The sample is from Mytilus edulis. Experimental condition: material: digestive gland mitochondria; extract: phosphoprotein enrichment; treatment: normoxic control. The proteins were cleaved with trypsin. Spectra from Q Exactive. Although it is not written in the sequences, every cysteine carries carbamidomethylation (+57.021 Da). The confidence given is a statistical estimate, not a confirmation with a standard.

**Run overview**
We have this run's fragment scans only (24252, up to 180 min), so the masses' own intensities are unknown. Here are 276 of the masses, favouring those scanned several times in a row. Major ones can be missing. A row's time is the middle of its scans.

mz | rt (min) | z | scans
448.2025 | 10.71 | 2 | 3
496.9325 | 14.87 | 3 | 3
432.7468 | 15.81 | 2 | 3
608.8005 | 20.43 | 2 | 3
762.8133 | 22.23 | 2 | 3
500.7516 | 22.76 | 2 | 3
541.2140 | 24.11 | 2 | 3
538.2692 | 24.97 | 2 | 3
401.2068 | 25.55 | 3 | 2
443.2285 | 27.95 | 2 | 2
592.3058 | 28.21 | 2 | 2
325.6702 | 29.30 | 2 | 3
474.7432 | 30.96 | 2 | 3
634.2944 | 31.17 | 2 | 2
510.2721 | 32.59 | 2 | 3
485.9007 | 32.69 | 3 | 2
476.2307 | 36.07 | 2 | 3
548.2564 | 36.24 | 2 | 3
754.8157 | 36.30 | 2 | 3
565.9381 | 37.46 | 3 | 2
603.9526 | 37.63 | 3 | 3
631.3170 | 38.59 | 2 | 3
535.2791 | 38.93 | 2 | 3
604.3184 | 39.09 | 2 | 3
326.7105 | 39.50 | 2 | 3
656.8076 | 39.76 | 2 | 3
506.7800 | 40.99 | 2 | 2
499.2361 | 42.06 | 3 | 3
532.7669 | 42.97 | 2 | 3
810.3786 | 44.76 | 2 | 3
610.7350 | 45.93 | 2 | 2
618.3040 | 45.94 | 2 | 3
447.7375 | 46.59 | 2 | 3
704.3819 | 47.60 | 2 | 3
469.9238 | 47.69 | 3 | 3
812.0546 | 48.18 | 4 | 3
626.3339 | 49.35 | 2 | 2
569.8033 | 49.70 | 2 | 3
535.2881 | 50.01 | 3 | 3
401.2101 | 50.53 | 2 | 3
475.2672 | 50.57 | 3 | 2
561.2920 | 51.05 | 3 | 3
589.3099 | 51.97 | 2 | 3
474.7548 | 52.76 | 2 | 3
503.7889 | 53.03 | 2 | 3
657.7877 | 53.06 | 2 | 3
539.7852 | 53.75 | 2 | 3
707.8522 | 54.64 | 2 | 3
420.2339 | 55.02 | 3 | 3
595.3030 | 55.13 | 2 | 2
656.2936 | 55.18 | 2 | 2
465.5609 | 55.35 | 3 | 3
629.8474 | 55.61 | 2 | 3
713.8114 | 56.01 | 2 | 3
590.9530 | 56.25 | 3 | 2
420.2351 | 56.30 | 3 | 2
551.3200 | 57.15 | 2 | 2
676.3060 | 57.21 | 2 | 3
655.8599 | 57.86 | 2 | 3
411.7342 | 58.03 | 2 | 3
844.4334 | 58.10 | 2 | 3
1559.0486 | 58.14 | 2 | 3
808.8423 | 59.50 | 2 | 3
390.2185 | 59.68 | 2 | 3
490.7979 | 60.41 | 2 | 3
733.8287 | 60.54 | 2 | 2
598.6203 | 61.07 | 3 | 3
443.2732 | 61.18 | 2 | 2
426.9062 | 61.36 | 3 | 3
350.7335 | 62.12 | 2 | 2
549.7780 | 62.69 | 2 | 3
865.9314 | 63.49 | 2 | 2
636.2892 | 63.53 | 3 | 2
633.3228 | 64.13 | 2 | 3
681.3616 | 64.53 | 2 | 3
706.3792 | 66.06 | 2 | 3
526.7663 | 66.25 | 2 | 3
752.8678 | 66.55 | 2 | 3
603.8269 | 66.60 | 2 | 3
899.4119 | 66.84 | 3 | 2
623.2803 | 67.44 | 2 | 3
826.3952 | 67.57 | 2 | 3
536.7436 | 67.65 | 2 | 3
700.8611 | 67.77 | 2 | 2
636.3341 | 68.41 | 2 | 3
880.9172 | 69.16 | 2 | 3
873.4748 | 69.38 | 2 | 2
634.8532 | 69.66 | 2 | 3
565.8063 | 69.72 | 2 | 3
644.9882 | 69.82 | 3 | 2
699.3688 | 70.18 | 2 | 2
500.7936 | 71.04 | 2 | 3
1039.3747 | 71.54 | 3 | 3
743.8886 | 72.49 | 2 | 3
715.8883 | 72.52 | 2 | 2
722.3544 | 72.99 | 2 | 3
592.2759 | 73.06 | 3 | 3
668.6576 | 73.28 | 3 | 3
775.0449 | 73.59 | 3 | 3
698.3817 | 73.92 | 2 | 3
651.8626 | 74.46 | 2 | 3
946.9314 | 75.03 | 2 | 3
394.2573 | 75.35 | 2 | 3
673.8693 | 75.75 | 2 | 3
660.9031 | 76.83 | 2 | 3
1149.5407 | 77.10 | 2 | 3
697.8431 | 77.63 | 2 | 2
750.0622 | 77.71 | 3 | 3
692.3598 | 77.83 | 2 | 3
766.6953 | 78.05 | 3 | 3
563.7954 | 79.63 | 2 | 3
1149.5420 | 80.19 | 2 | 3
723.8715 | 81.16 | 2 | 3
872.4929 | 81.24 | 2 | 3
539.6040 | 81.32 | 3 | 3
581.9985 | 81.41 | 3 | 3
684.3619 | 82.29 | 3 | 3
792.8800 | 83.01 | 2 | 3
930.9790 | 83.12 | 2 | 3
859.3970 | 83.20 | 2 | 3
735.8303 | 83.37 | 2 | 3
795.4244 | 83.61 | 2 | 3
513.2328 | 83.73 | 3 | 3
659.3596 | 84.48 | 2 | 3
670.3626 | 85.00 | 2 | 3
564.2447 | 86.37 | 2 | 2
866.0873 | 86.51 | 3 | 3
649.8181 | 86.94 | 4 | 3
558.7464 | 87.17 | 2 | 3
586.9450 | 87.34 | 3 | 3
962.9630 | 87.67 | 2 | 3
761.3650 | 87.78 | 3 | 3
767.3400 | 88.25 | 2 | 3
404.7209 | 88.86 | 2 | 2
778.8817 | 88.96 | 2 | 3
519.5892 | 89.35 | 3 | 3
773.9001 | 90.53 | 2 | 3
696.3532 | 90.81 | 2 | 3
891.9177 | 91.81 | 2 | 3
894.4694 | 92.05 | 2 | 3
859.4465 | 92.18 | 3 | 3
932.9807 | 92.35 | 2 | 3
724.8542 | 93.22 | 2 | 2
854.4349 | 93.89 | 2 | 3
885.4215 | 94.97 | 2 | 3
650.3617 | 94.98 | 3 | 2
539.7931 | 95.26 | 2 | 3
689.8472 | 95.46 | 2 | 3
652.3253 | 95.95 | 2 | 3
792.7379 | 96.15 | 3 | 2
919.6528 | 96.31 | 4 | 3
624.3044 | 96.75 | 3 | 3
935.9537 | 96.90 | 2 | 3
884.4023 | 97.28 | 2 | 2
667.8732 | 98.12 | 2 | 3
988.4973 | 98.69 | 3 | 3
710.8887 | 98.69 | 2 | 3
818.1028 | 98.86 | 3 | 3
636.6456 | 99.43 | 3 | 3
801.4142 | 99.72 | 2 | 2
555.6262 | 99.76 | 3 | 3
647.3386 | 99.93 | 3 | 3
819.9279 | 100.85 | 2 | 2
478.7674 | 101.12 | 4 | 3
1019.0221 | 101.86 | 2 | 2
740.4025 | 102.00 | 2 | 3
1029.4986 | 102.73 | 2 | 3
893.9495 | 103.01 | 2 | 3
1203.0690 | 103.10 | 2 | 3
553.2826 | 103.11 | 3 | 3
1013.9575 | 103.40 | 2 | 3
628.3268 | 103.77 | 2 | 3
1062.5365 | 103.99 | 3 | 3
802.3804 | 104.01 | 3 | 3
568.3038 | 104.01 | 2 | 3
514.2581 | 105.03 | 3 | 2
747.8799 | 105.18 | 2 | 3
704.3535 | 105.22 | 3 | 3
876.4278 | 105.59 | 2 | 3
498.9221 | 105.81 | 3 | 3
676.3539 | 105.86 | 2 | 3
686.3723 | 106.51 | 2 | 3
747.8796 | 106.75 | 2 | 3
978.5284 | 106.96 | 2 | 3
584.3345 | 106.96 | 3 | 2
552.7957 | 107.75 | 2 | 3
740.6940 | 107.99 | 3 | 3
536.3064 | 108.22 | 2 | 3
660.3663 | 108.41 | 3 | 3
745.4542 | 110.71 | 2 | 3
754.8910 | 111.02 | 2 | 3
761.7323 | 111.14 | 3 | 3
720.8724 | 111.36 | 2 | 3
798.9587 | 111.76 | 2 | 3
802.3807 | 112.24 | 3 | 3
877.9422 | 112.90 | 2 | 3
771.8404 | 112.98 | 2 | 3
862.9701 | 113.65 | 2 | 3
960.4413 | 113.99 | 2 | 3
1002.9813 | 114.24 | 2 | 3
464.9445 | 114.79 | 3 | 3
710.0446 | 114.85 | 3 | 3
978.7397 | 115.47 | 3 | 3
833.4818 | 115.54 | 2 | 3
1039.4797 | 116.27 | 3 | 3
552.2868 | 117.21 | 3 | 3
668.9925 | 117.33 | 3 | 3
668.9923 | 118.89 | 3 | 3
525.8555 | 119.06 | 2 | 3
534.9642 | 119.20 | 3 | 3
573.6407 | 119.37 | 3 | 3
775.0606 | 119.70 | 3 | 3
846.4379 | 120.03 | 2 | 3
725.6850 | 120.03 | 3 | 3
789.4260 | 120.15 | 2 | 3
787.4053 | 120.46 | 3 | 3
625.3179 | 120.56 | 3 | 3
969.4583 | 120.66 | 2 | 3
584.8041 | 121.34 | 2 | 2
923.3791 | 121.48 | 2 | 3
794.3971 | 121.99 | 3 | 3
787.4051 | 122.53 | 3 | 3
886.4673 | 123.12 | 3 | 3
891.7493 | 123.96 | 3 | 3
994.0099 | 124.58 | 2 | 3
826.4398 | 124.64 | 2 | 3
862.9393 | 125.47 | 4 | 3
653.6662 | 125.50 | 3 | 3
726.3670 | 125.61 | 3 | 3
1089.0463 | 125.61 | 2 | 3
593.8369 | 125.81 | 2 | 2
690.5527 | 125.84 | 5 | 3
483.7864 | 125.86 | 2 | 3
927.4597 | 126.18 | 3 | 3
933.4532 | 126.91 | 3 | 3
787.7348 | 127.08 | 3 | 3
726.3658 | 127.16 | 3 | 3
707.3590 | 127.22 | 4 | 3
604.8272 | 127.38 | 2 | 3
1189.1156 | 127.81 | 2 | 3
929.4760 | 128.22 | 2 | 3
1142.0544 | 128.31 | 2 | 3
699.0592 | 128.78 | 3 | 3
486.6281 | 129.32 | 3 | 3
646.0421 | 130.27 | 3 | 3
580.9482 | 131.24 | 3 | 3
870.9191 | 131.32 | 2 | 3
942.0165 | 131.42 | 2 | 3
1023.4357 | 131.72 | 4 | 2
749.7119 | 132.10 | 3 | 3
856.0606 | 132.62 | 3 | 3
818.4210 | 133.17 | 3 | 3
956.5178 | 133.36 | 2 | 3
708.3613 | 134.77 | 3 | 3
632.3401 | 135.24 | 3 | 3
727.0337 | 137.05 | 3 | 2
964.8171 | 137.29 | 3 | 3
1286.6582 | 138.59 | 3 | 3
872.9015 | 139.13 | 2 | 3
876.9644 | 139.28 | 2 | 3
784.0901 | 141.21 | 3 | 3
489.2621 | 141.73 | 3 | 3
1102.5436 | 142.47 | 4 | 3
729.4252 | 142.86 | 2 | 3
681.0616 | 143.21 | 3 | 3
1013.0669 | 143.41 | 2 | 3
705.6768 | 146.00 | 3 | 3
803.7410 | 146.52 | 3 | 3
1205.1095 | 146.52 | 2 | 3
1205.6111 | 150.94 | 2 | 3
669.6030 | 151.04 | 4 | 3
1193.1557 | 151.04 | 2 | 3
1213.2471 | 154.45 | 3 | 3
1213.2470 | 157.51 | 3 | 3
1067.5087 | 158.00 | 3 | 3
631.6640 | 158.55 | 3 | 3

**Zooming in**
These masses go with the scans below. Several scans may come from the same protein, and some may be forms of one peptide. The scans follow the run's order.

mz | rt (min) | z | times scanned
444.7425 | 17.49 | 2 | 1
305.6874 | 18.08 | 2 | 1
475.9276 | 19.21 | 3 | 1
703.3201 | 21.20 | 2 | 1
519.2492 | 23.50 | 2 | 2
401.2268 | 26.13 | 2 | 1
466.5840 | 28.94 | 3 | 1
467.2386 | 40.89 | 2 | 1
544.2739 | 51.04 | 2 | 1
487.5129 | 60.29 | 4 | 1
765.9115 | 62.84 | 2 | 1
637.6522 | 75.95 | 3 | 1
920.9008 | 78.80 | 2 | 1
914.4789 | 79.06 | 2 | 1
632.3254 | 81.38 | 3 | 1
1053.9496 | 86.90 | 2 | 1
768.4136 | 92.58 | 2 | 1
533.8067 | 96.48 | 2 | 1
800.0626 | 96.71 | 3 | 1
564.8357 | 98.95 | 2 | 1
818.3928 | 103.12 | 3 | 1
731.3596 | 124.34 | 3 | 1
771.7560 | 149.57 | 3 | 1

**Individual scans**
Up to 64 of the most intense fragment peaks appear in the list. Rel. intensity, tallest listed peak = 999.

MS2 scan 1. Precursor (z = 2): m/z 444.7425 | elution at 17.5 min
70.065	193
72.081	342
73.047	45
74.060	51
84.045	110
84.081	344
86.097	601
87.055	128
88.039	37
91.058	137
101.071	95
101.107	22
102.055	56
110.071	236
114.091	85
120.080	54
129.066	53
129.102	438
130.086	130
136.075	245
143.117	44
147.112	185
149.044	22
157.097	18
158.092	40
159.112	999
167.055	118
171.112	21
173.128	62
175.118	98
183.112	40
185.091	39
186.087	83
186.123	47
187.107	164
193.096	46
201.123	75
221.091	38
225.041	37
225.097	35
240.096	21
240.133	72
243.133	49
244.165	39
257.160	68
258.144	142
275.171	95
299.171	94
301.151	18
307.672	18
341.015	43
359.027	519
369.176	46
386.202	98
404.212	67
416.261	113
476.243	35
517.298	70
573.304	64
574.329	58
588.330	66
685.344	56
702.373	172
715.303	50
Leading candidate: SVNAIEQK [almost certain]
From: Vinculin (MEDL_36897, A0A8S3SQS6)
Ions assigned: 72.08 [Imm-V] | 84.05 [Imm-E-H2O] | 84.08 [Imm-K-NH3] | 86.10 [Imm-L/I] | 87.06 [Imm-N] | 101.07 [Imm-Q] | 101.11 [Imm-K] | 102.06 [Imm-E] | 129.10 [y1-H2O] | 130.09 [y1-NH3] | 147.11 [y1] | 158.09 [int. NA-CO] | 159.11 [a2] | 186.09 [int. NA] | 187.11 [b2] | 243.13 [int. IE] | 257.16 [y2-H2O] | 258.14 [y2-NH3] | 275.17 [y2] | 299.17 [int. NAI] | 301.15 [b3] | 386.20 [y3-H2O] | 404.21 [y3] | 517.30 [y4] | 588.33 [y5] | 685.34 [y6-NH3] | 702.37 [y6]

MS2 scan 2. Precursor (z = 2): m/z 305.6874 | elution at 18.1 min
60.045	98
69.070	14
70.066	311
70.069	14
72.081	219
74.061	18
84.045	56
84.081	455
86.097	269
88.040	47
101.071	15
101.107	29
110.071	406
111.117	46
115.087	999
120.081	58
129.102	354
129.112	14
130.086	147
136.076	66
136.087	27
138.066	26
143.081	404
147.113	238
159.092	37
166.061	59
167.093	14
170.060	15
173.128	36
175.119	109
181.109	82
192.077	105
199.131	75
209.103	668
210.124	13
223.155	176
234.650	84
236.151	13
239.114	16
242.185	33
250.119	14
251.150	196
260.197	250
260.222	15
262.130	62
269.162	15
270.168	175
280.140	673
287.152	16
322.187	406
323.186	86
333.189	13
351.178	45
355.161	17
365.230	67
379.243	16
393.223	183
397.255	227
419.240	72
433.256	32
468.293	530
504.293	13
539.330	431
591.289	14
Leading candidate: no confident match

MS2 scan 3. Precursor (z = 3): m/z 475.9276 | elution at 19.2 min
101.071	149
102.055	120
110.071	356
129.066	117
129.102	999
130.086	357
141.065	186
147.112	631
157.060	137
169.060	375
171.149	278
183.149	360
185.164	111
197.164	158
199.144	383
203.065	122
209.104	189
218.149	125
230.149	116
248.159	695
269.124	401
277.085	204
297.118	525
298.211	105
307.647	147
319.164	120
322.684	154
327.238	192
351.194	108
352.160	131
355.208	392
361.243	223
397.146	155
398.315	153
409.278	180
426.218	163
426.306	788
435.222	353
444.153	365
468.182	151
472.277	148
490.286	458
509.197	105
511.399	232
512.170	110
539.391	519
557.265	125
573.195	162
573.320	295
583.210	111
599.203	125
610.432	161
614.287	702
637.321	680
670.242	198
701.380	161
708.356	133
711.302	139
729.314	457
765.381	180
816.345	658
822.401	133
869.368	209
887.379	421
Leading candidate: KVVVIASDGSDHAK [almost certain]
From: UspA domain-containing protein (MEDL_42557, A0A8S3TL51)
Ions assigned: 110.07 [Imm-H] | 129.10 [y1-H2O] | 130.09 [y1-NH3] | 147.11 [y1] | 218.15 [y2] | 298.21 [int. VVV] | 307.65 [y6^2+] | 327.24 [b3] | 355.21 [y3] | 397.15 [int. GSDH] | 398.32 [a4] | 409.28 [b4-NH3] | 426.31 [b4] | 511.40 [a5] | 539.39 [b5] | 557.27 [y5] | 610.43 [b6] | 614.29 [y6] | 711.30 [y7-H2O] | 729.31 [y7] | 816.35 [y8] | 869.37 [y9-H2O] | 887.38 [y9]
Another precursor seems to contribute: EGGAM(ox)ELTK [z=2] - 248.16 [y2] | 361.24 [y3] | 490.29 [y4] | 637.32 [y5] | 708.36 [y6] | 765.38 [y7] | 822.40 [y8]

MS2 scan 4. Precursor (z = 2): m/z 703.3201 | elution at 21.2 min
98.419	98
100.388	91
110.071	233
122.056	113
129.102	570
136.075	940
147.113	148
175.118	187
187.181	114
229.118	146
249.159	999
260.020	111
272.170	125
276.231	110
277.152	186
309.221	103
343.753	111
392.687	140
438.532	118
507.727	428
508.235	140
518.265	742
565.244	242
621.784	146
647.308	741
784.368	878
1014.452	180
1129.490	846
Leading candidate: YIDTEHEGSQAR [almost certain]
From: Protein transport protein SEC23 (MEDL_6866, A0A8S3QA99)
Ions assigned: 110.07 [Imm-H] | 136.08 [Imm-Y] | 175.12 [y1] | 229.12 [int. ID] | 249.16 [a2] | 277.15 [b2] | 392.69 [y7^2+] | 507.73 [y9^2+] | 518.27 [y5] | 565.24 [y10^2+] | 621.78 [y11^2+] | 647.31 [y6] | 784.37 [y7] | 1014.45 [y9] | 1129.49 [y10]

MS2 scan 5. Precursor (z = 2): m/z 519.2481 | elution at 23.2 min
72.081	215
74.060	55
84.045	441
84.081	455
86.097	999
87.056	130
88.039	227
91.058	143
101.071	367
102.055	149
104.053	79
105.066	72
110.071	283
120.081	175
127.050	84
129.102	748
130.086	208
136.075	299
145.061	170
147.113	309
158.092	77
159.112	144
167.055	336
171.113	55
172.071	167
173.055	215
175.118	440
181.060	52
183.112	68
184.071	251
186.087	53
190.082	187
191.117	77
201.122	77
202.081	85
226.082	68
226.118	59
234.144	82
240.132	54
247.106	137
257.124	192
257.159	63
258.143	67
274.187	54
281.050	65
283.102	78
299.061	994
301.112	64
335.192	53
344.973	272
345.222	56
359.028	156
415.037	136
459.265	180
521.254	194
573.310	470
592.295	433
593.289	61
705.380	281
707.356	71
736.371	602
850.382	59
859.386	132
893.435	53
Leading candidate: DGQYNNAVR picked at isotope +1 [almost certain]
From: Acyl-coenzyme A oxidase (MEDL_63927, A0A8S3V3H2)
Ions assigned: 72.08 [Imm-V] | 84.05 [Imm-Q-NH3] | 87.06 [Imm-N] | 88.04 [a1] | 101.07 [Imm-Q] | 136.08 [Imm-Y] | 145.06 [a2] | 158.09 [y1-NH3] | 173.06 [b2] | 175.12 [y1] | 257.16 [y2-NH3] | 274.19 [y2] | 283.10 [b3-H2O] | 301.11 [b3] | 345.22 [y3] | 459.27 [y4] | 573.31 [y5] | 736.37 [y6]

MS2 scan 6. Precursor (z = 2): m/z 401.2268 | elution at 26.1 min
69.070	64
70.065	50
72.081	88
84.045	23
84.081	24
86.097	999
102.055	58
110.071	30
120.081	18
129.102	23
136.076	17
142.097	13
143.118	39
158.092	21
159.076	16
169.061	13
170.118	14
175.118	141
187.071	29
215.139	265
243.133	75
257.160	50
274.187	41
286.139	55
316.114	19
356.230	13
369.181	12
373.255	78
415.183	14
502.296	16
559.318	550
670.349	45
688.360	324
Leading candidate: IEGEVVR [almost certain]
From: UspA domain-containing protein (MEDL_42557, A0A8S3TL51)
Ions assigned: 72.08 [Imm-V] | 84.05 [Imm-E-H2O] | 86.10 [Imm-L/I] | 102.06 [Imm-E] | 158.09 [y1-NH3] | 159.08 [int. EG-CO] | 169.06 [int. EG-H2O] | 175.12 [y1] | 187.07 [int. EG] | 215.14 [a2] | 243.13 [b2] | 257.16 [y2-NH3] | 274.19 [y2] | 286.14 [int. GEV] | 316.11 [int. EGE] | 356.23 [y3-NH3] | 373.26 [y3] | 415.18 [int. EGEV] | 502.30 [y4] | 559.32 [y5] | 670.35 [y6-H2O] | 688.36 [y6]

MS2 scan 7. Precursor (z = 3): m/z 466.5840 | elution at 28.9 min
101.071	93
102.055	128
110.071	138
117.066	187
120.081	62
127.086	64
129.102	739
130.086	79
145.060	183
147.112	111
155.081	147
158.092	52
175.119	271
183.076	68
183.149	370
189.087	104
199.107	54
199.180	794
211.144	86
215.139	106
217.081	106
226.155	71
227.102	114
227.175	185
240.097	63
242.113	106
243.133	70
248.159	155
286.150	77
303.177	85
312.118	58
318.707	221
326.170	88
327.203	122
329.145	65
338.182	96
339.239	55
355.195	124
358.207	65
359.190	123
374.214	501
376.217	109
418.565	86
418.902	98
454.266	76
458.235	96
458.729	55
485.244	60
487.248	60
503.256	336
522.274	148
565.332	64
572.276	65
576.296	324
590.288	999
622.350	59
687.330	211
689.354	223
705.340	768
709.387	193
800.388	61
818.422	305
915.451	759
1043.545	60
Leading candidate: SGPIKPEVSEAQR [more likely than not]
Ions assigned: 101.07 [Imm-Q] | 102.06 [Imm-E] | 117.07 [a2] | 145.06 [b2] | 158.09 [y1-NH3] | 175.12 [y1] | 242.11 [b3] | 286.15 [y2-NH3] | 303.18 [y2] | 326.17 [int. PEV] | 327.20 [a4] | 329.15 [int. EAQ] | 339.24 [int. PIK] | 355.20 [b4] | 374.21 [y3] | 418.57 [y11^3+] | 418.90 [y11^3+ M+1] | 454.27 [int. KPEV] | 485.24 [y4-H2O] | 503.26 [y4] | 522.27 [y9^2+] | 565.33 [int. PIKPE] | 572.28 [y5-H2O] | 590.29 [y5] | 689.35 [y6] | 709.39 [b7] | 800.39 [y7-H2O] | 915.45 [y8] | 1043.55 [y9]

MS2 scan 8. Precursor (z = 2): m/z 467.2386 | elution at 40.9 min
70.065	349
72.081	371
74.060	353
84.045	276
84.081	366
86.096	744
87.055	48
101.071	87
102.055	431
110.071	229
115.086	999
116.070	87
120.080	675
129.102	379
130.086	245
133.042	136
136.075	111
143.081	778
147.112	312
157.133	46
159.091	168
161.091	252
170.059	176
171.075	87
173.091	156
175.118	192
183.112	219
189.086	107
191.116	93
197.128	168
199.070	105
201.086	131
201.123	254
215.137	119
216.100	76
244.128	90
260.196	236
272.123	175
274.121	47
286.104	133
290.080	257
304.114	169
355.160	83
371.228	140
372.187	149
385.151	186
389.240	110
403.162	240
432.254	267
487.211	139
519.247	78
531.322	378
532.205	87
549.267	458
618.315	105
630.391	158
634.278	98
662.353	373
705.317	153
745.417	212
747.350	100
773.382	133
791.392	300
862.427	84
Leading candidate: AAEICELK [almost certain]
From: Uncharacterized protein (MEDL_15652, A0A8S3QVB3)
Ions assigned: 84.05 [Imm-E-H2O] | 84.08 [Imm-K-NH3] | 86.10 [Imm-L/I] | 102.06 [Imm-E] | 115.09 [a2] | 129.10 [y1-H2O] | 130.09 [y1-NH3] | 133.04 [Imm-C(cam)] | 143.08 [b2] | 147.11 [y1] | 244.13 [a3] | 260.20 [y2] | 272.12 [b3] | 371.23 [y3-H2O] | 385.15 [int. EIC-H2O] | 389.24 [y3] | 403.16 [int. EIC] | 532.21 [int. EICE] | 549.27 [y4] | 662.35 [y5] | 773.38 [y6-H2O] | 791.39 [y6] | 862.43 [y7]
Another precursor seems to contribute: TSDVVGSIR [z=2] - 175.12 [y1] | 189.09 [b2] | 304.11 [b3] | 432.25 [y4] | 531.32 [y5] | 630.39 [y6] | 745.42 [y7]

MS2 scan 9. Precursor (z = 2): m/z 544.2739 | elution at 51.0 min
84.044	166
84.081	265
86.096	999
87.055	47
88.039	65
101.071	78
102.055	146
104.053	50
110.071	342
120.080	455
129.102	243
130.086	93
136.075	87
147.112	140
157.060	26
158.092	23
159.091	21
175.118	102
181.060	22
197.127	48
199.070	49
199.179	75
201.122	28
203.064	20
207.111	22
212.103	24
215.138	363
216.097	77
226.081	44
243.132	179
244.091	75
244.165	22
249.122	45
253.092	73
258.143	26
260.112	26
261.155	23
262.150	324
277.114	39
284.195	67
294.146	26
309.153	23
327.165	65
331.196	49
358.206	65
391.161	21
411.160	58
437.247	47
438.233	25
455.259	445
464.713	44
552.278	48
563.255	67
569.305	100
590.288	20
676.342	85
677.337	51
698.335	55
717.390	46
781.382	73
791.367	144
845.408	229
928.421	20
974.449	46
Leading candidate: LEFENPPNK [almost certain]
From: K06874 (MEDL_36261, A0A8S3SMI7)
Ions assigned: 84.04 [Imm-E-H2O] | 84.08 [Imm-K-NH3] | 86.10 [Imm-L/I] | 87.06 [Imm-N] | 102.06 [Imm-E] | 120.08 [Imm-F] | 129.10 [y1-H2O] | 130.09 [y1-NH3] | 147.11 [y1] | 212.10 [int. NP] | 215.14 [a2] | 216.10 [int. EN-CO] | 226.08 [int. EN-H2O] | 243.13 [b2] | 244.09 [int. EN] | 249.12 [int. EF-CO] | 261.16 [y2] | 277.11 [int. EF] | 309.15 [int. NPP] | 358.21 [y3] | 391.16 [int. FEN] | 437.25 [y4-H2O] | 438.23 [y4-NH3] | 455.26 [y4] | 552.28 [y5-NH3] | 569.31 [y5] | 698.34 [y6] | 845.41 [y7] | 974.45 [y8]

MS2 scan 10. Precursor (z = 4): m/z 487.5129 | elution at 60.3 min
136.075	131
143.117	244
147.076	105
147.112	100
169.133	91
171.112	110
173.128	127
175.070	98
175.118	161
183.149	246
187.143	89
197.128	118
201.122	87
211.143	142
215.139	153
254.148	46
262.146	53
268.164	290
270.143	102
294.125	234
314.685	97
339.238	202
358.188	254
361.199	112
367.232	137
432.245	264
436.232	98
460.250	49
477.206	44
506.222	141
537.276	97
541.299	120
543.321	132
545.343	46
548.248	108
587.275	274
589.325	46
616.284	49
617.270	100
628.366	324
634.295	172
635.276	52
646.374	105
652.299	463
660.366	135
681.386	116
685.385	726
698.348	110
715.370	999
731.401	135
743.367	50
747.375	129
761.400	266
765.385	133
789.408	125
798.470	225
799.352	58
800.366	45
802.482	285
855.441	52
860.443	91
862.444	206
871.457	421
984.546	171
Leading candidate: QLHDASLTPLGVPGREEK [highly likely]
From: Vinculin (MEDL_36897, A0A8S3SQS6)
Ions assigned: 147.11 [y1] | 254.15 [int. GVP] | 268.16 [int. PLG] | 358.19 [y6^2+] | 361.20 [y10^3+] | 367.23 [int. PLGV] | 436.23 [y8^2+] | 477.21 [b4-NH3] | 541.30 [y10^2+] | 548.25 [b5-NH3] | 634.30 [b6-H2O] | 635.28 [b6-NH3] | 652.30 [b6] | 698.35 [y6-NH3] | 715.37 [y6] | 747.38 [b7-H2O] | 765.39 [b7] | 871.46 [y8] | 984.55 [y9]

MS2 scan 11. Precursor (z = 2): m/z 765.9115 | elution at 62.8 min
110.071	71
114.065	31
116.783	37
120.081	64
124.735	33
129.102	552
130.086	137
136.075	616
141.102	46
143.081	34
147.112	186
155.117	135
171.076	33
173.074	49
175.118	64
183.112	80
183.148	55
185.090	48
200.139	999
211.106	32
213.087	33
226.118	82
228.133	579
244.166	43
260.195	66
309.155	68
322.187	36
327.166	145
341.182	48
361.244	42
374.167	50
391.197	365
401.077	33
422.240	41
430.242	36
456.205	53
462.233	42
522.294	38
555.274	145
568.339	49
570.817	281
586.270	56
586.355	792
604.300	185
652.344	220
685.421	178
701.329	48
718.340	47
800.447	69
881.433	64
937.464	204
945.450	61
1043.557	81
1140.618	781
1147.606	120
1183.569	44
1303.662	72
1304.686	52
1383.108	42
Leading candidate: NLYPDKDVPQTLK [almost certain]
From: Eukaryotic translation initiation factor 3 subunit E,Eukaryotic translation initiation factor 3 subunit E-B,Eukaryotic translation initiation factor 3 subunit E-A (MEDL_37333, A0A8S3T0L3)
Ions assigned: 129.10 [y1-H2O] | 130.09 [y1-NH3] | 136.08 [Imm-Y] | 147.11 [y1] | 185.09 [int. PD-CO] | 200.14 [a2] | 211.11 [b2-NH3] | 213.09 [int. PD] | 226.12 [int. PQ] | 228.13 [b2] | 260.20 [y2] | 309.16 [int. PQT-H2O] | 327.17 [int. PQT] | 341.18 [int. PDK] | 361.24 [y3] | 374.17 [b3-NH3] | 391.20 [b3] | 456.21 [int. PDKD] | 522.29 [y9^2+] | 555.27 [int. PDKDV] | 568.34 [y5-H2O] | 570.82 [y10^2+] | 586.36 [y5] | 652.34 [y11^2+] | 685.42 [y6] | 800.45 [y7] | 1043.56 [y9] | 1140.62 [y10]

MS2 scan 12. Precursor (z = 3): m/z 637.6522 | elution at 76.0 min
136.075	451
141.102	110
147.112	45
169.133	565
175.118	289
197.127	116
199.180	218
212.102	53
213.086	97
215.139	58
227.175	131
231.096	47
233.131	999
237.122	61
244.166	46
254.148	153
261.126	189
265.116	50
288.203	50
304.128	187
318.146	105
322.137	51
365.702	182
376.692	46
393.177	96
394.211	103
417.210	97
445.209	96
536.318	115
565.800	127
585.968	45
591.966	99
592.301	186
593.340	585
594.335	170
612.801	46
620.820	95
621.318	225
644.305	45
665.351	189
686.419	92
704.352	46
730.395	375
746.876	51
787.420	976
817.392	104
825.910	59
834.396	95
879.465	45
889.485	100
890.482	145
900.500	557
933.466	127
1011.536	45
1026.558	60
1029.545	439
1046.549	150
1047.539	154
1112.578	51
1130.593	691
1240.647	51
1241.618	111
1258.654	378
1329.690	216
Leading candidate: M(ox)IGTYAQTELGHGTFIR [almost certain]
From: Acyl-coenzyme A oxidase (MEDL_63927, A0A8S3V3H2)
Ions assigned: 136.08 [Imm-Y] | 175.12 [y1] | 197.13 [b2-CH4SO] | 213.09 [int. TE-H2O] | 231.10 [int. TE] | 233.13 [a2] | 237.12 [int. TY-CO] | 254.15 [b3-CH4SO] | 261.13 [b2] | 265.12 [int. TY] | 288.20 [y2] | 304.13 [int. GTY-H2O] | 318.15 [b3] | 322.14 [int. GTY] | 365.70 [y6^2+] | 393.18 [int. GTYA] | 394.21 [y7^2+] | 536.32 [y4] | 565.80 [y10^2+] | 593.34 [y5] | 620.82 [y11-H2O^2+] | 621.32 [y11-NH3^2+] | 665.35 [y12^2+] | 730.40 [y6] | 746.88 [y13^2+] | 787.42 [y7] | 825.91 [y15^2+] | 900.50 [y8] | 1011.54 [y9-H2O] | 1029.55 [y9] | 1112.58 [y10-H2O] | 1130.59 [y10] | 1240.65 [y11-H2O] | 1241.62 [y11-NH3] | 1258.65 [y11] | 1329.69 [y12]

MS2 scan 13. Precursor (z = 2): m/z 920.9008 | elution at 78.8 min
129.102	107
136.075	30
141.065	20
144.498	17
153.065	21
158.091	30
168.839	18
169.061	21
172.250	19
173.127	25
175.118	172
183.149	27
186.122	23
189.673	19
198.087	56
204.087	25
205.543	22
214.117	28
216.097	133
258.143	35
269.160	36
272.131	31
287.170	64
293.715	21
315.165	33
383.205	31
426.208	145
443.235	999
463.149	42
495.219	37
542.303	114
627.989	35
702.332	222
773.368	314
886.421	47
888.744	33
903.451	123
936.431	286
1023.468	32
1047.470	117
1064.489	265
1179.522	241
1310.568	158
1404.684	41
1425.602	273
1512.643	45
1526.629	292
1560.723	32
Leading candidate: ASGVTDMDQYACVPGNR [almost certain]
From: Hydroxysteroid dehydrogenase-like protein 2 (MEDL_53305, A0A8S3U654)
Ions assigned: 136.08 [Imm-Y] | 141.07 [b2-H2O] | 158.09 [y1-NH3] | 175.12 [y1] | 198.09 [b3-H2O] | 216.10 [b3] | 258.14 [int. GVT] | 272.13 [y2-NH3] | 287.17 [a4] | 315.17 [b4] | 426.21 [y4-NH3] | 443.24 [y4] | 463.15 [int. TDMD] | 542.30 [y5] | 702.33 [y6] | 773.37 [y7] | 936.43 [y8] | 1047.47 [y9-NH3] | 1064.49 [y9] | 1179.52 [y10] | 1526.63 [y13]

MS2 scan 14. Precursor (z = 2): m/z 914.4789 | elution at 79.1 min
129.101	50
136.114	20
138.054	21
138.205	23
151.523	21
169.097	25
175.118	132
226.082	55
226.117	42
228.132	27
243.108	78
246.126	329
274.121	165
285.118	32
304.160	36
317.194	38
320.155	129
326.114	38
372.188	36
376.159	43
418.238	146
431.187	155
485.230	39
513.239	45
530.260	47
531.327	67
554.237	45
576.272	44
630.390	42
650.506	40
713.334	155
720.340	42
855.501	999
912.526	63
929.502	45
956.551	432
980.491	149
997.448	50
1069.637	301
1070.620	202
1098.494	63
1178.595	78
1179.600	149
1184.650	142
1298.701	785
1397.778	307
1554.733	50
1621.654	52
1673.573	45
Leading candidate: TSNQVNDLTPQVITAAR [almost certain]
From: Vinculin (MEDL_36897, A0A8S3SQS6)
Ions assigned: 175.12 [y1] | 226.12 [int. PQ] | 228.13 [int. QV] | 243.11 [int. NQ] | 285.12 [b3-H2O] | 317.19 [y3] | 418.24 [y4] | 431.19 [b4] | 513.24 [b5-NH3] | 530.26 [b5] | 531.33 [y5] | 630.39 [y6] | 855.50 [y8] | 956.55 [y9] | 1069.64 [y10] | 1184.65 [y11] | 1298.70 [y12] | 1397.78 [y13]

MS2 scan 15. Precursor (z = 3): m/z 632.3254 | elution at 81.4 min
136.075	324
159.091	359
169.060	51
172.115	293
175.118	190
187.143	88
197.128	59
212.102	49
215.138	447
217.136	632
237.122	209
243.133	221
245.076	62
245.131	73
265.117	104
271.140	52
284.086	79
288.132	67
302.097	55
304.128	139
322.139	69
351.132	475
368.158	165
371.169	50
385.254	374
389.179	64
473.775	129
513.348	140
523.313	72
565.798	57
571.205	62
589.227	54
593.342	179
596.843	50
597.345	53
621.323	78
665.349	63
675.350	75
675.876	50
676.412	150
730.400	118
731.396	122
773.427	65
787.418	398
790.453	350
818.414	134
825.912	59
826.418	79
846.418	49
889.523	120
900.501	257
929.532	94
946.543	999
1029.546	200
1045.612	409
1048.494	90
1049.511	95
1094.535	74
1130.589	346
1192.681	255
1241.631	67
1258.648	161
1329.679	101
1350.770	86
Against scan 12, this peptide measures about 15.98 Da lighter. Shared peaks include that scan's y8, y9, y10, y10^2+, y11, y12, y12^2+ and y15^2+.
Leading candidate: MIGTYAQTELGHGTFIR [highly likely]
From: Acyl-coenzyme A oxidase (MEDL_63927, A0A8S3V3H2)
Ions assigned: 136.08 [Imm-Y] | 175.12 [y1] | 217.14 [a2] | 245.13 [b2] | 304.13 [int. GTY-H2O] | 322.14 [int. GTY] | 565.80 [y10^2+] | 593.34 [y5] | 665.35 [y12^2+] | 730.40 [y6] | 787.42 [y7] | 825.91 [y15^2+] | 826.42 [y15^2+ M+1] | 900.50 [y8] | 1029.55 [y9] | 1130.59 [y10] | 1241.63 [y11-NH3] | 1258.65 [y11] | 1329.68 [y12]
Another precursor seems to contribute: LEGDEGTFVGVNYKPIR [z=3] - 243.13 [b2] | 385.25 [y3] | 513.35 [y4] | 676.41 [y5] | 790.45 [y6] | 889.52 [y7] | 946.54 [y8] | 1045.61 [y9] | 1192.68 [y10]

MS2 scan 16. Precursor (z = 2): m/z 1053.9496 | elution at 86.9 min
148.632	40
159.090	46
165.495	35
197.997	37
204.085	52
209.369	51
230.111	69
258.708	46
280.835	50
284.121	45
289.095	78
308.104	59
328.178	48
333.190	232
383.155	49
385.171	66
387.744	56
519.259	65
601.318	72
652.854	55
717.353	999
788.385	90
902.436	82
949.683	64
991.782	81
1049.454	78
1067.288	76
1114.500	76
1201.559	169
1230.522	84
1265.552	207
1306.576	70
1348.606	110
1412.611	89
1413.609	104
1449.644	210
Leading candidate: ASFCQTFSEM(ox)NAPTGEWK [highly likely]
From: Cytochrome c oxidase subunit 4 (MEDL_21120, A0A8S3RP45)
Ions assigned: 159.09 [Imm-W] | 230.11 [int. QT] | 289.10 [int. CQ] | 308.10 [int. FC] | 333.19 [y2] | 385.17 [int. PTGE] | 519.26 [y4] | 717.35 [y6] | 788.39 [y7] | 902.44 [y8] | 1049.45 [y9] | 1265.55 [y11] | 1348.61 [y12-CH4SO] | 1412.61 [y12] | 1413.61 [y12 M+1]

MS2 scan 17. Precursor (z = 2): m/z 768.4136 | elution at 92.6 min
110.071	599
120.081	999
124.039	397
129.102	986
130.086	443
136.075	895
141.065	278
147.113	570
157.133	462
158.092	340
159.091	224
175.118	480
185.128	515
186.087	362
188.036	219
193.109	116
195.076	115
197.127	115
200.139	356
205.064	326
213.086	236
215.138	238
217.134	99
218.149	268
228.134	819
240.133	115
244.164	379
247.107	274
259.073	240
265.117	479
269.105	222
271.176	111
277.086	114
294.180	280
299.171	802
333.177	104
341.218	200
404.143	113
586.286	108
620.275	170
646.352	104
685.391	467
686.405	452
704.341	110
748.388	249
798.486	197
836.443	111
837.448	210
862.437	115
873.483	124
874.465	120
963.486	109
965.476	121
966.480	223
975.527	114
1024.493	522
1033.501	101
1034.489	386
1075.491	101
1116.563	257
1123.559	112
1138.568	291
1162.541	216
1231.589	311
Leading candidate: NALVYLNNYNLPK [almost certain]
From: MTOR-associated protein MEAK7 (MEDL_14192, A0A8S3QRC8)
Ions assigned: 129.10 [y1-H2O] | 130.09 [y1-NH3] | 136.08 [Imm-Y] | 147.11 [y1] | 158.09 [a2] | 186.09 [b2] | 244.16 [y2] | 271.18 [a3] | 299.17 [b3] | 748.39 [y6] | 862.44 [y7] | 975.53 [y8] | 1138.57 [y9] | 1162.54 [b10-NH3]

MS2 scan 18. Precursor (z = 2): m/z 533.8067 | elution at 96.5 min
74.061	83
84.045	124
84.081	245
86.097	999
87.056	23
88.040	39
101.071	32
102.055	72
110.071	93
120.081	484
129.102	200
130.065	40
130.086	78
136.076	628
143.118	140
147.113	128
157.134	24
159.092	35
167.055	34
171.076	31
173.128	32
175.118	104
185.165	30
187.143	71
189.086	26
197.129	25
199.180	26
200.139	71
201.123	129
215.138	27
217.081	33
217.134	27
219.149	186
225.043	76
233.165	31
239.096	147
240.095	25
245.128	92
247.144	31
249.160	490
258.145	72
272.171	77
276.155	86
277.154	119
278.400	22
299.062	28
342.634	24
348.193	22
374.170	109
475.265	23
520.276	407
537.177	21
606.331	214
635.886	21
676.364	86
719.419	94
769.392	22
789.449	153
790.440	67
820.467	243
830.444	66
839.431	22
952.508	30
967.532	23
Leading candidate: LYLGVPFEK picked at isotope +1 [more likely than not]
From: TTF-type domain-containing protein (MEDL_40582, A0A8S3T841), if the peptide is right
Ions assigned: 84.05 [Imm-E-H2O] | 84.08 [Imm-K-NH3] | 86.10 [Imm-L/I] | 102.06 [Imm-E] | 120.08 [Imm-F] | 129.10 [y1-H2O] | 130.09 [y1-NH3] | 136.08 [Imm-Y] | 147.11 [y1] | 197.13 [int. VP] | 217.13 [int. PF-CO] | 245.13 [int. PF] | 249.16 [a2] | 258.15 [y2-H2O] | 276.16 [y2] | 277.15 [b2] | 374.17 [int. PFE] | 520.28 [y4] | 676.36 [y6] | 789.45 [y7] | 790.44 [b7] | 952.51 [y8]

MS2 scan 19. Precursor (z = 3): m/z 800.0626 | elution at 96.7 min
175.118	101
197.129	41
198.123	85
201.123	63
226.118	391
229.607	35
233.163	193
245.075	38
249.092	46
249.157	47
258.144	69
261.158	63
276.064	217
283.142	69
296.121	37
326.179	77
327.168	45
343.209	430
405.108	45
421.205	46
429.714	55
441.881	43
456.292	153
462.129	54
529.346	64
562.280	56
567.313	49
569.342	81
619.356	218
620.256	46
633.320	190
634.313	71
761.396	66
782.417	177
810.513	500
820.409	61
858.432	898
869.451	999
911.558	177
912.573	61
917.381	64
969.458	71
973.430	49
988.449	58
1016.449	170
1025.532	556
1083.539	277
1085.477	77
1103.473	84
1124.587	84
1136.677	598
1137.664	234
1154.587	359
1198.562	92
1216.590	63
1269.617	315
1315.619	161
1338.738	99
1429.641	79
Leading candidate: EDYCLVHVSLVPQPQATGEQK [almost certain]
From: CTP synthase (glutamine hydrolyzing) (MEDL_61483, A0A8S3UW11)
Ions assigned: 245.08 [b2] | 258.14 [y2-NH3] | 421.21 [y8-NH3^2+] | 429.71 [y8^2+] | 562.28 [y5] | 633.32 [y6] | 858.43 [y8] | 917.38 [b7] | 969.46 [b17^2+] | 988.45 [a8] | 1016.45 [b8] | 1083.54 [y10] | 1085.48 [b9-H2O] | 1103.47 [b9] | 1198.56 [b10-H2O] | 1216.59 [b10] | 1315.62 [b11]

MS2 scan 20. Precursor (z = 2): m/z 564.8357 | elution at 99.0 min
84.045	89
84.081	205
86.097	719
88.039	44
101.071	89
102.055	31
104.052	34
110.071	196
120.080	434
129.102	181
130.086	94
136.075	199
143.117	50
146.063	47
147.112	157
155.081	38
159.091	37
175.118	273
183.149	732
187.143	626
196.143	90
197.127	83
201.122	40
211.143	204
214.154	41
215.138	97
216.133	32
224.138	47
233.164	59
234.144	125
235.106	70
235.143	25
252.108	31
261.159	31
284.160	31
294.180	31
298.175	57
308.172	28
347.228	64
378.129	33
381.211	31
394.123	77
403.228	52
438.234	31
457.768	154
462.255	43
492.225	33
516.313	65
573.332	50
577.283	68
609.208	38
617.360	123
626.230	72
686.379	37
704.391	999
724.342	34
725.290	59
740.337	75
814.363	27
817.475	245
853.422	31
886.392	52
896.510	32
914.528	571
Leading candidate: TLPISTILDR [almost certain]
From: MTOR-associated protein MEAK7 (MEDL_14192, A0A8S3QRC8)
Ions assigned: 86.10 [Imm-L/I] | 88.04 [Imm-D] | 175.12 [y1] | 183.15 [int. LP-CO] | 187.14 [a2] | 197.13 [b2-H2O] | 201.12 [int. IS] | 211.14 [int. LP] | 215.14 [b2] | 294.18 [b3-H2O] | 298.18 [int. PIS] | 403.23 [y3] | 457.77 [y8^2+] | 516.31 [y4] | 617.36 [y5] | 686.38 [y6-H2O] | 704.39 [y6] | 817.48 [y7] | 896.51 [y8-H2O] | 914.53 [y8]

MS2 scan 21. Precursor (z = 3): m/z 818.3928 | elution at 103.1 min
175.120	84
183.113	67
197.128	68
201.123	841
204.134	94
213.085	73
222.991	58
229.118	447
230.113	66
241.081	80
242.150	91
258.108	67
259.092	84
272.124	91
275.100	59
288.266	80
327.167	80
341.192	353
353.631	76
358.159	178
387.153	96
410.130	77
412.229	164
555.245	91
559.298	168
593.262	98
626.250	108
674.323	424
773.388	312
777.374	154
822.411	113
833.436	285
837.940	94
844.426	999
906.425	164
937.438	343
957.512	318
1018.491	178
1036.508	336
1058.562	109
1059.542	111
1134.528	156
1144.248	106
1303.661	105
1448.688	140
Leading candidate: DIEEQYKVETCTIAVDFAHGK [almost certain]
From: Hydroxysteroid dehydrogenase-like protein 1,Very-long-chain 3-oxoacyl-CoA reductase,Very-long-chain 3-oxoacyl-CoA reductase-B,Inactive hydroxysteroid dehydrogenase-like protein 1 (MEDL_39692, A0A8S3T7W0)
Ions assigned: 201.12 [a2] | 204.13 [y2] | 229.12 [b2] | 230.11 [int. EQ-CO] | 241.08 [int. EE-H2O] | 258.11 [int. EQ] | 259.09 [int. EE] | 341.19 [y3] | 358.16 [b3] | 387.15 [int. EEQ] | 412.23 [y4] | 559.30 [y5] | 674.32 [y6] | 773.39 [y7] | 844.43 [y8] | 906.43 [b7] | 957.51 [y9] | 1058.56 [y10] | 1134.53 [b9] | 1448.69 [y13]

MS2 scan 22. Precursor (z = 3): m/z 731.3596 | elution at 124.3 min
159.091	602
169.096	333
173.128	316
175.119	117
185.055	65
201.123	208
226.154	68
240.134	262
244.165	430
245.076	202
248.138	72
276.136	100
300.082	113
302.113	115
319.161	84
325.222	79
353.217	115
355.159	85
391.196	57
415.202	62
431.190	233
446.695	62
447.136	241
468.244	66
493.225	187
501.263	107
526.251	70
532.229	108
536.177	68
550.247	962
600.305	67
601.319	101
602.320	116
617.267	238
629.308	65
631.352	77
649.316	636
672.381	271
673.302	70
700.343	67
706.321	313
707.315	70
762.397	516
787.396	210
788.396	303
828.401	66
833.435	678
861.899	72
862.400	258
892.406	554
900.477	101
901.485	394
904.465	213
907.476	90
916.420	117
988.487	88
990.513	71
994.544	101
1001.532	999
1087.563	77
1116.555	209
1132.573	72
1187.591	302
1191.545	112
Leading candidate: M(ox)KPAFDWLADPAALVGSSGDK [almost certain]
From: Vinculin (MEDL_36897, A0A8S3SQS6)
Ions assigned: 159.09 [Imm-W] | 169.10 [int. PA] | 226.15 [int. KP] | 240.13 [int. PAA] | 248.14 [a2] | 276.14 [b2] | 302.11 [int. DW] | 319.16 [y3] | 353.22 [int. PAAL] | 355.16 [int. ADPA] | 431.19 [int. PAFD] | 493.23 [y5] | 501.26 [y11^2+] | 532.23 [y6-H2O] | 550.25 [y6] | 649.32 [y7] | 706.32 [b6] | 762.40 [y8] | 828.40 [b7-CH4SO] | 833.44 [y9] | 892.41 [b7] | 904.47 [y10] | 1001.53 [y11] | 1116.56 [y12] | 1187.59 [y13] | 1191.55 [b10]

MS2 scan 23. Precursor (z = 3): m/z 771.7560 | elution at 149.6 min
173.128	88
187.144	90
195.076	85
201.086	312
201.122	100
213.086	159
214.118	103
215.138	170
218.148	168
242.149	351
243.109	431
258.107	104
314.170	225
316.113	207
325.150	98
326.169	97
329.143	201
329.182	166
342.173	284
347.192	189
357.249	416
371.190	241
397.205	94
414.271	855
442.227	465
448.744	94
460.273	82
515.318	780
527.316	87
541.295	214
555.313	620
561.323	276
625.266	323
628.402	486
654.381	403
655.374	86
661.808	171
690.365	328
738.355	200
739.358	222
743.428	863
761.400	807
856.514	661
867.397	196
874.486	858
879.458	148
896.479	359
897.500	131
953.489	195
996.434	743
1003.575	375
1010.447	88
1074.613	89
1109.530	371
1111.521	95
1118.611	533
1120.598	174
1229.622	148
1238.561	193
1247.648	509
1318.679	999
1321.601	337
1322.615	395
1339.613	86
Leading candidate: IQEALVNQVAEDFIDITGPLK [highly likely]
From: Vinculin (MEDL_36897, A0A8S3SQS6)
Ions assigned: 187.14 [int. IT-CO] | 201.09 [int. EA] | 214.12 [int. VN] | 215.14 [int. IT] | 242.15 [b2] | 243.11 [int. NQ] | 258.11 [int. QE] | 314.17 [int. EAL] | 316.11 [int. AED] | 329.14 [int. QEA] | 357.25 [y3] | 371.19 [b3] | 414.27 [y4] | 442.23 [b4] | 515.32 [y5] | 527.32 [a5] | 555.31 [b5] | 628.40 [y6] | 654.38 [b6] | 743.43 [y7] | 856.51 [y8] | 879.46 [b8-NH3] | 896.48 [b8] | 1003.58 [y9] | 1118.61 [y10] | 1229.62 [y11-H2O] | 1247.65 [y11] | 1318.68 [y12]

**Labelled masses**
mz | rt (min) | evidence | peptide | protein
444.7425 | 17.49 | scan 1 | SVNAIEQK | Vinculin (A0A8S3SQS6)
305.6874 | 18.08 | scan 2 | unknown | -
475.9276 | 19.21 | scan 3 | KVVVIASDGSDHAK | UspA domain-containing protein (A0A8S3TL51)
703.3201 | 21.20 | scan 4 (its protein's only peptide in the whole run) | YIDTEHEGSQAR | Protein transport protein SEC23 (A0A8S3QA99) (rests on one peptide)
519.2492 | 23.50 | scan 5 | DGQYNNAVR picked at isotope +1 | Acyl-coenzyme A oxidase (A0A8S3V3H2)
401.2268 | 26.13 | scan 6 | IEGEVVR | UspA domain-containing protein (A0A8S3TL51)
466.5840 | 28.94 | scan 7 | SGPIKPEVSEAQR (uncertain) | -
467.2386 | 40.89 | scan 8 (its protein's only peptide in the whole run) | AAEICELK | Uncharacterized protein (A0A8S3QVB3) (rests on one peptide)
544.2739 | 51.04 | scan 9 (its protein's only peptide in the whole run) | LEFENPPNK | K06874 (A0A8S3SMI7) (rests on one peptide)
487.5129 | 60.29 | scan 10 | QLHDASLTPLGVPGREEK | Vinculin (A0A8S3SQS6)
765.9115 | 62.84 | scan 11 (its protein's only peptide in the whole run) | NLYPDKDVPQTLK | Eukaryotic translation initiation factor 3 subunit E,Eukaryotic translation initiation factor 3 subunit E-B,Eukaryotic translation initiation factor 3 subunit E-A (A0A8S3T0L3) (rests on one peptide)
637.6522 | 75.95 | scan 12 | M(ox)IGTYAQTELGHGTFIR | Acyl-coenzyme A oxidase (A0A8S3V3H2)
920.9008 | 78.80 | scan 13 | ASGVTDMDQYACVPGNR | Hydroxysteroid dehydrogenase-like protein 2 (A0A8S3U654)
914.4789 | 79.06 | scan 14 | TSNQVNDLTPQVITAAR | Vinculin (A0A8S3SQS6)
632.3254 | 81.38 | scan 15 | MIGTYAQTELGHGTFIR | Acyl-coenzyme A oxidase (A0A8S3V3H2)
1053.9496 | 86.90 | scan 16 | ASFCQTFSEM(ox)NAPTGEWK | Cytochrome c oxidase subunit 4 (A0A8S3RP45)
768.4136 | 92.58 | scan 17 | NALVYLNNYNLPK | MTOR-associated protein MEAK7 (A0A8S3QRC8)
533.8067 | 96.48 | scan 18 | LYLGVPFEK picked at isotope +1 (uncertain) | TTF-type domain-containing protein (A0A8S3T841), if the peptide is right
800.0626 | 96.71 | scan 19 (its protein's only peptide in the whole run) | EDYCLVHVSLVPQPQATGEQK | CTP synthase (glutamine hydrolyzing) (A0A8S3UW11) (rests on one peptide)
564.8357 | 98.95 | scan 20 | TLPISTILDR | MTOR-associated protein MEAK7 (A0A8S3QRC8)
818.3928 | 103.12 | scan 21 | DIEEQYKVETCTIAVDFAHGK | Hydroxysteroid dehydrogenase-like protein 1,Very-long-chain 3-oxoacyl-CoA reductase,Very-long-chain 3-oxoacyl-CoA reductase-B,Inactive hydroxysteroid dehydrogenase-like protein 1 (A0A8S3T7W0)
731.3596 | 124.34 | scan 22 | M(ox)KPAFDWLADPAALVGSSGDK | Vinculin (A0A8S3SQS6)
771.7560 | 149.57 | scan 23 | IQEALVNQVAEDFIDITGPLK | Vinculin (A0A8S3SQS6)

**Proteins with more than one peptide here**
- Scans 1, 10, 14, 22 and 23: 5 peptides of Vinculin (MEDL_36897, A0A8S3SQS6). These scans cover residues 4-32, 216-254 and 294-310 of its 709 residues.
- Scans 3 and 6: 2 peptides of UspA domain-containing protein (MEDL_42557, A0A8S3TL51). These scans cover residues 6-19 and 89-95 of its 163 residues.
- Scans 5, 12 and 15: 2 peptides of Acyl-coenzyme A oxidase (MEDL_63927, A0A8S3V3H2). These scans cover residues 62-70 and 137-153 of its 640 residues.
- Scans 17 and 20: 2 peptides of MTOR-associated protein MEAK7 (MEDL_14192, A0A8S3QRC8). These scans cover residues 223-245 of its 463 residues.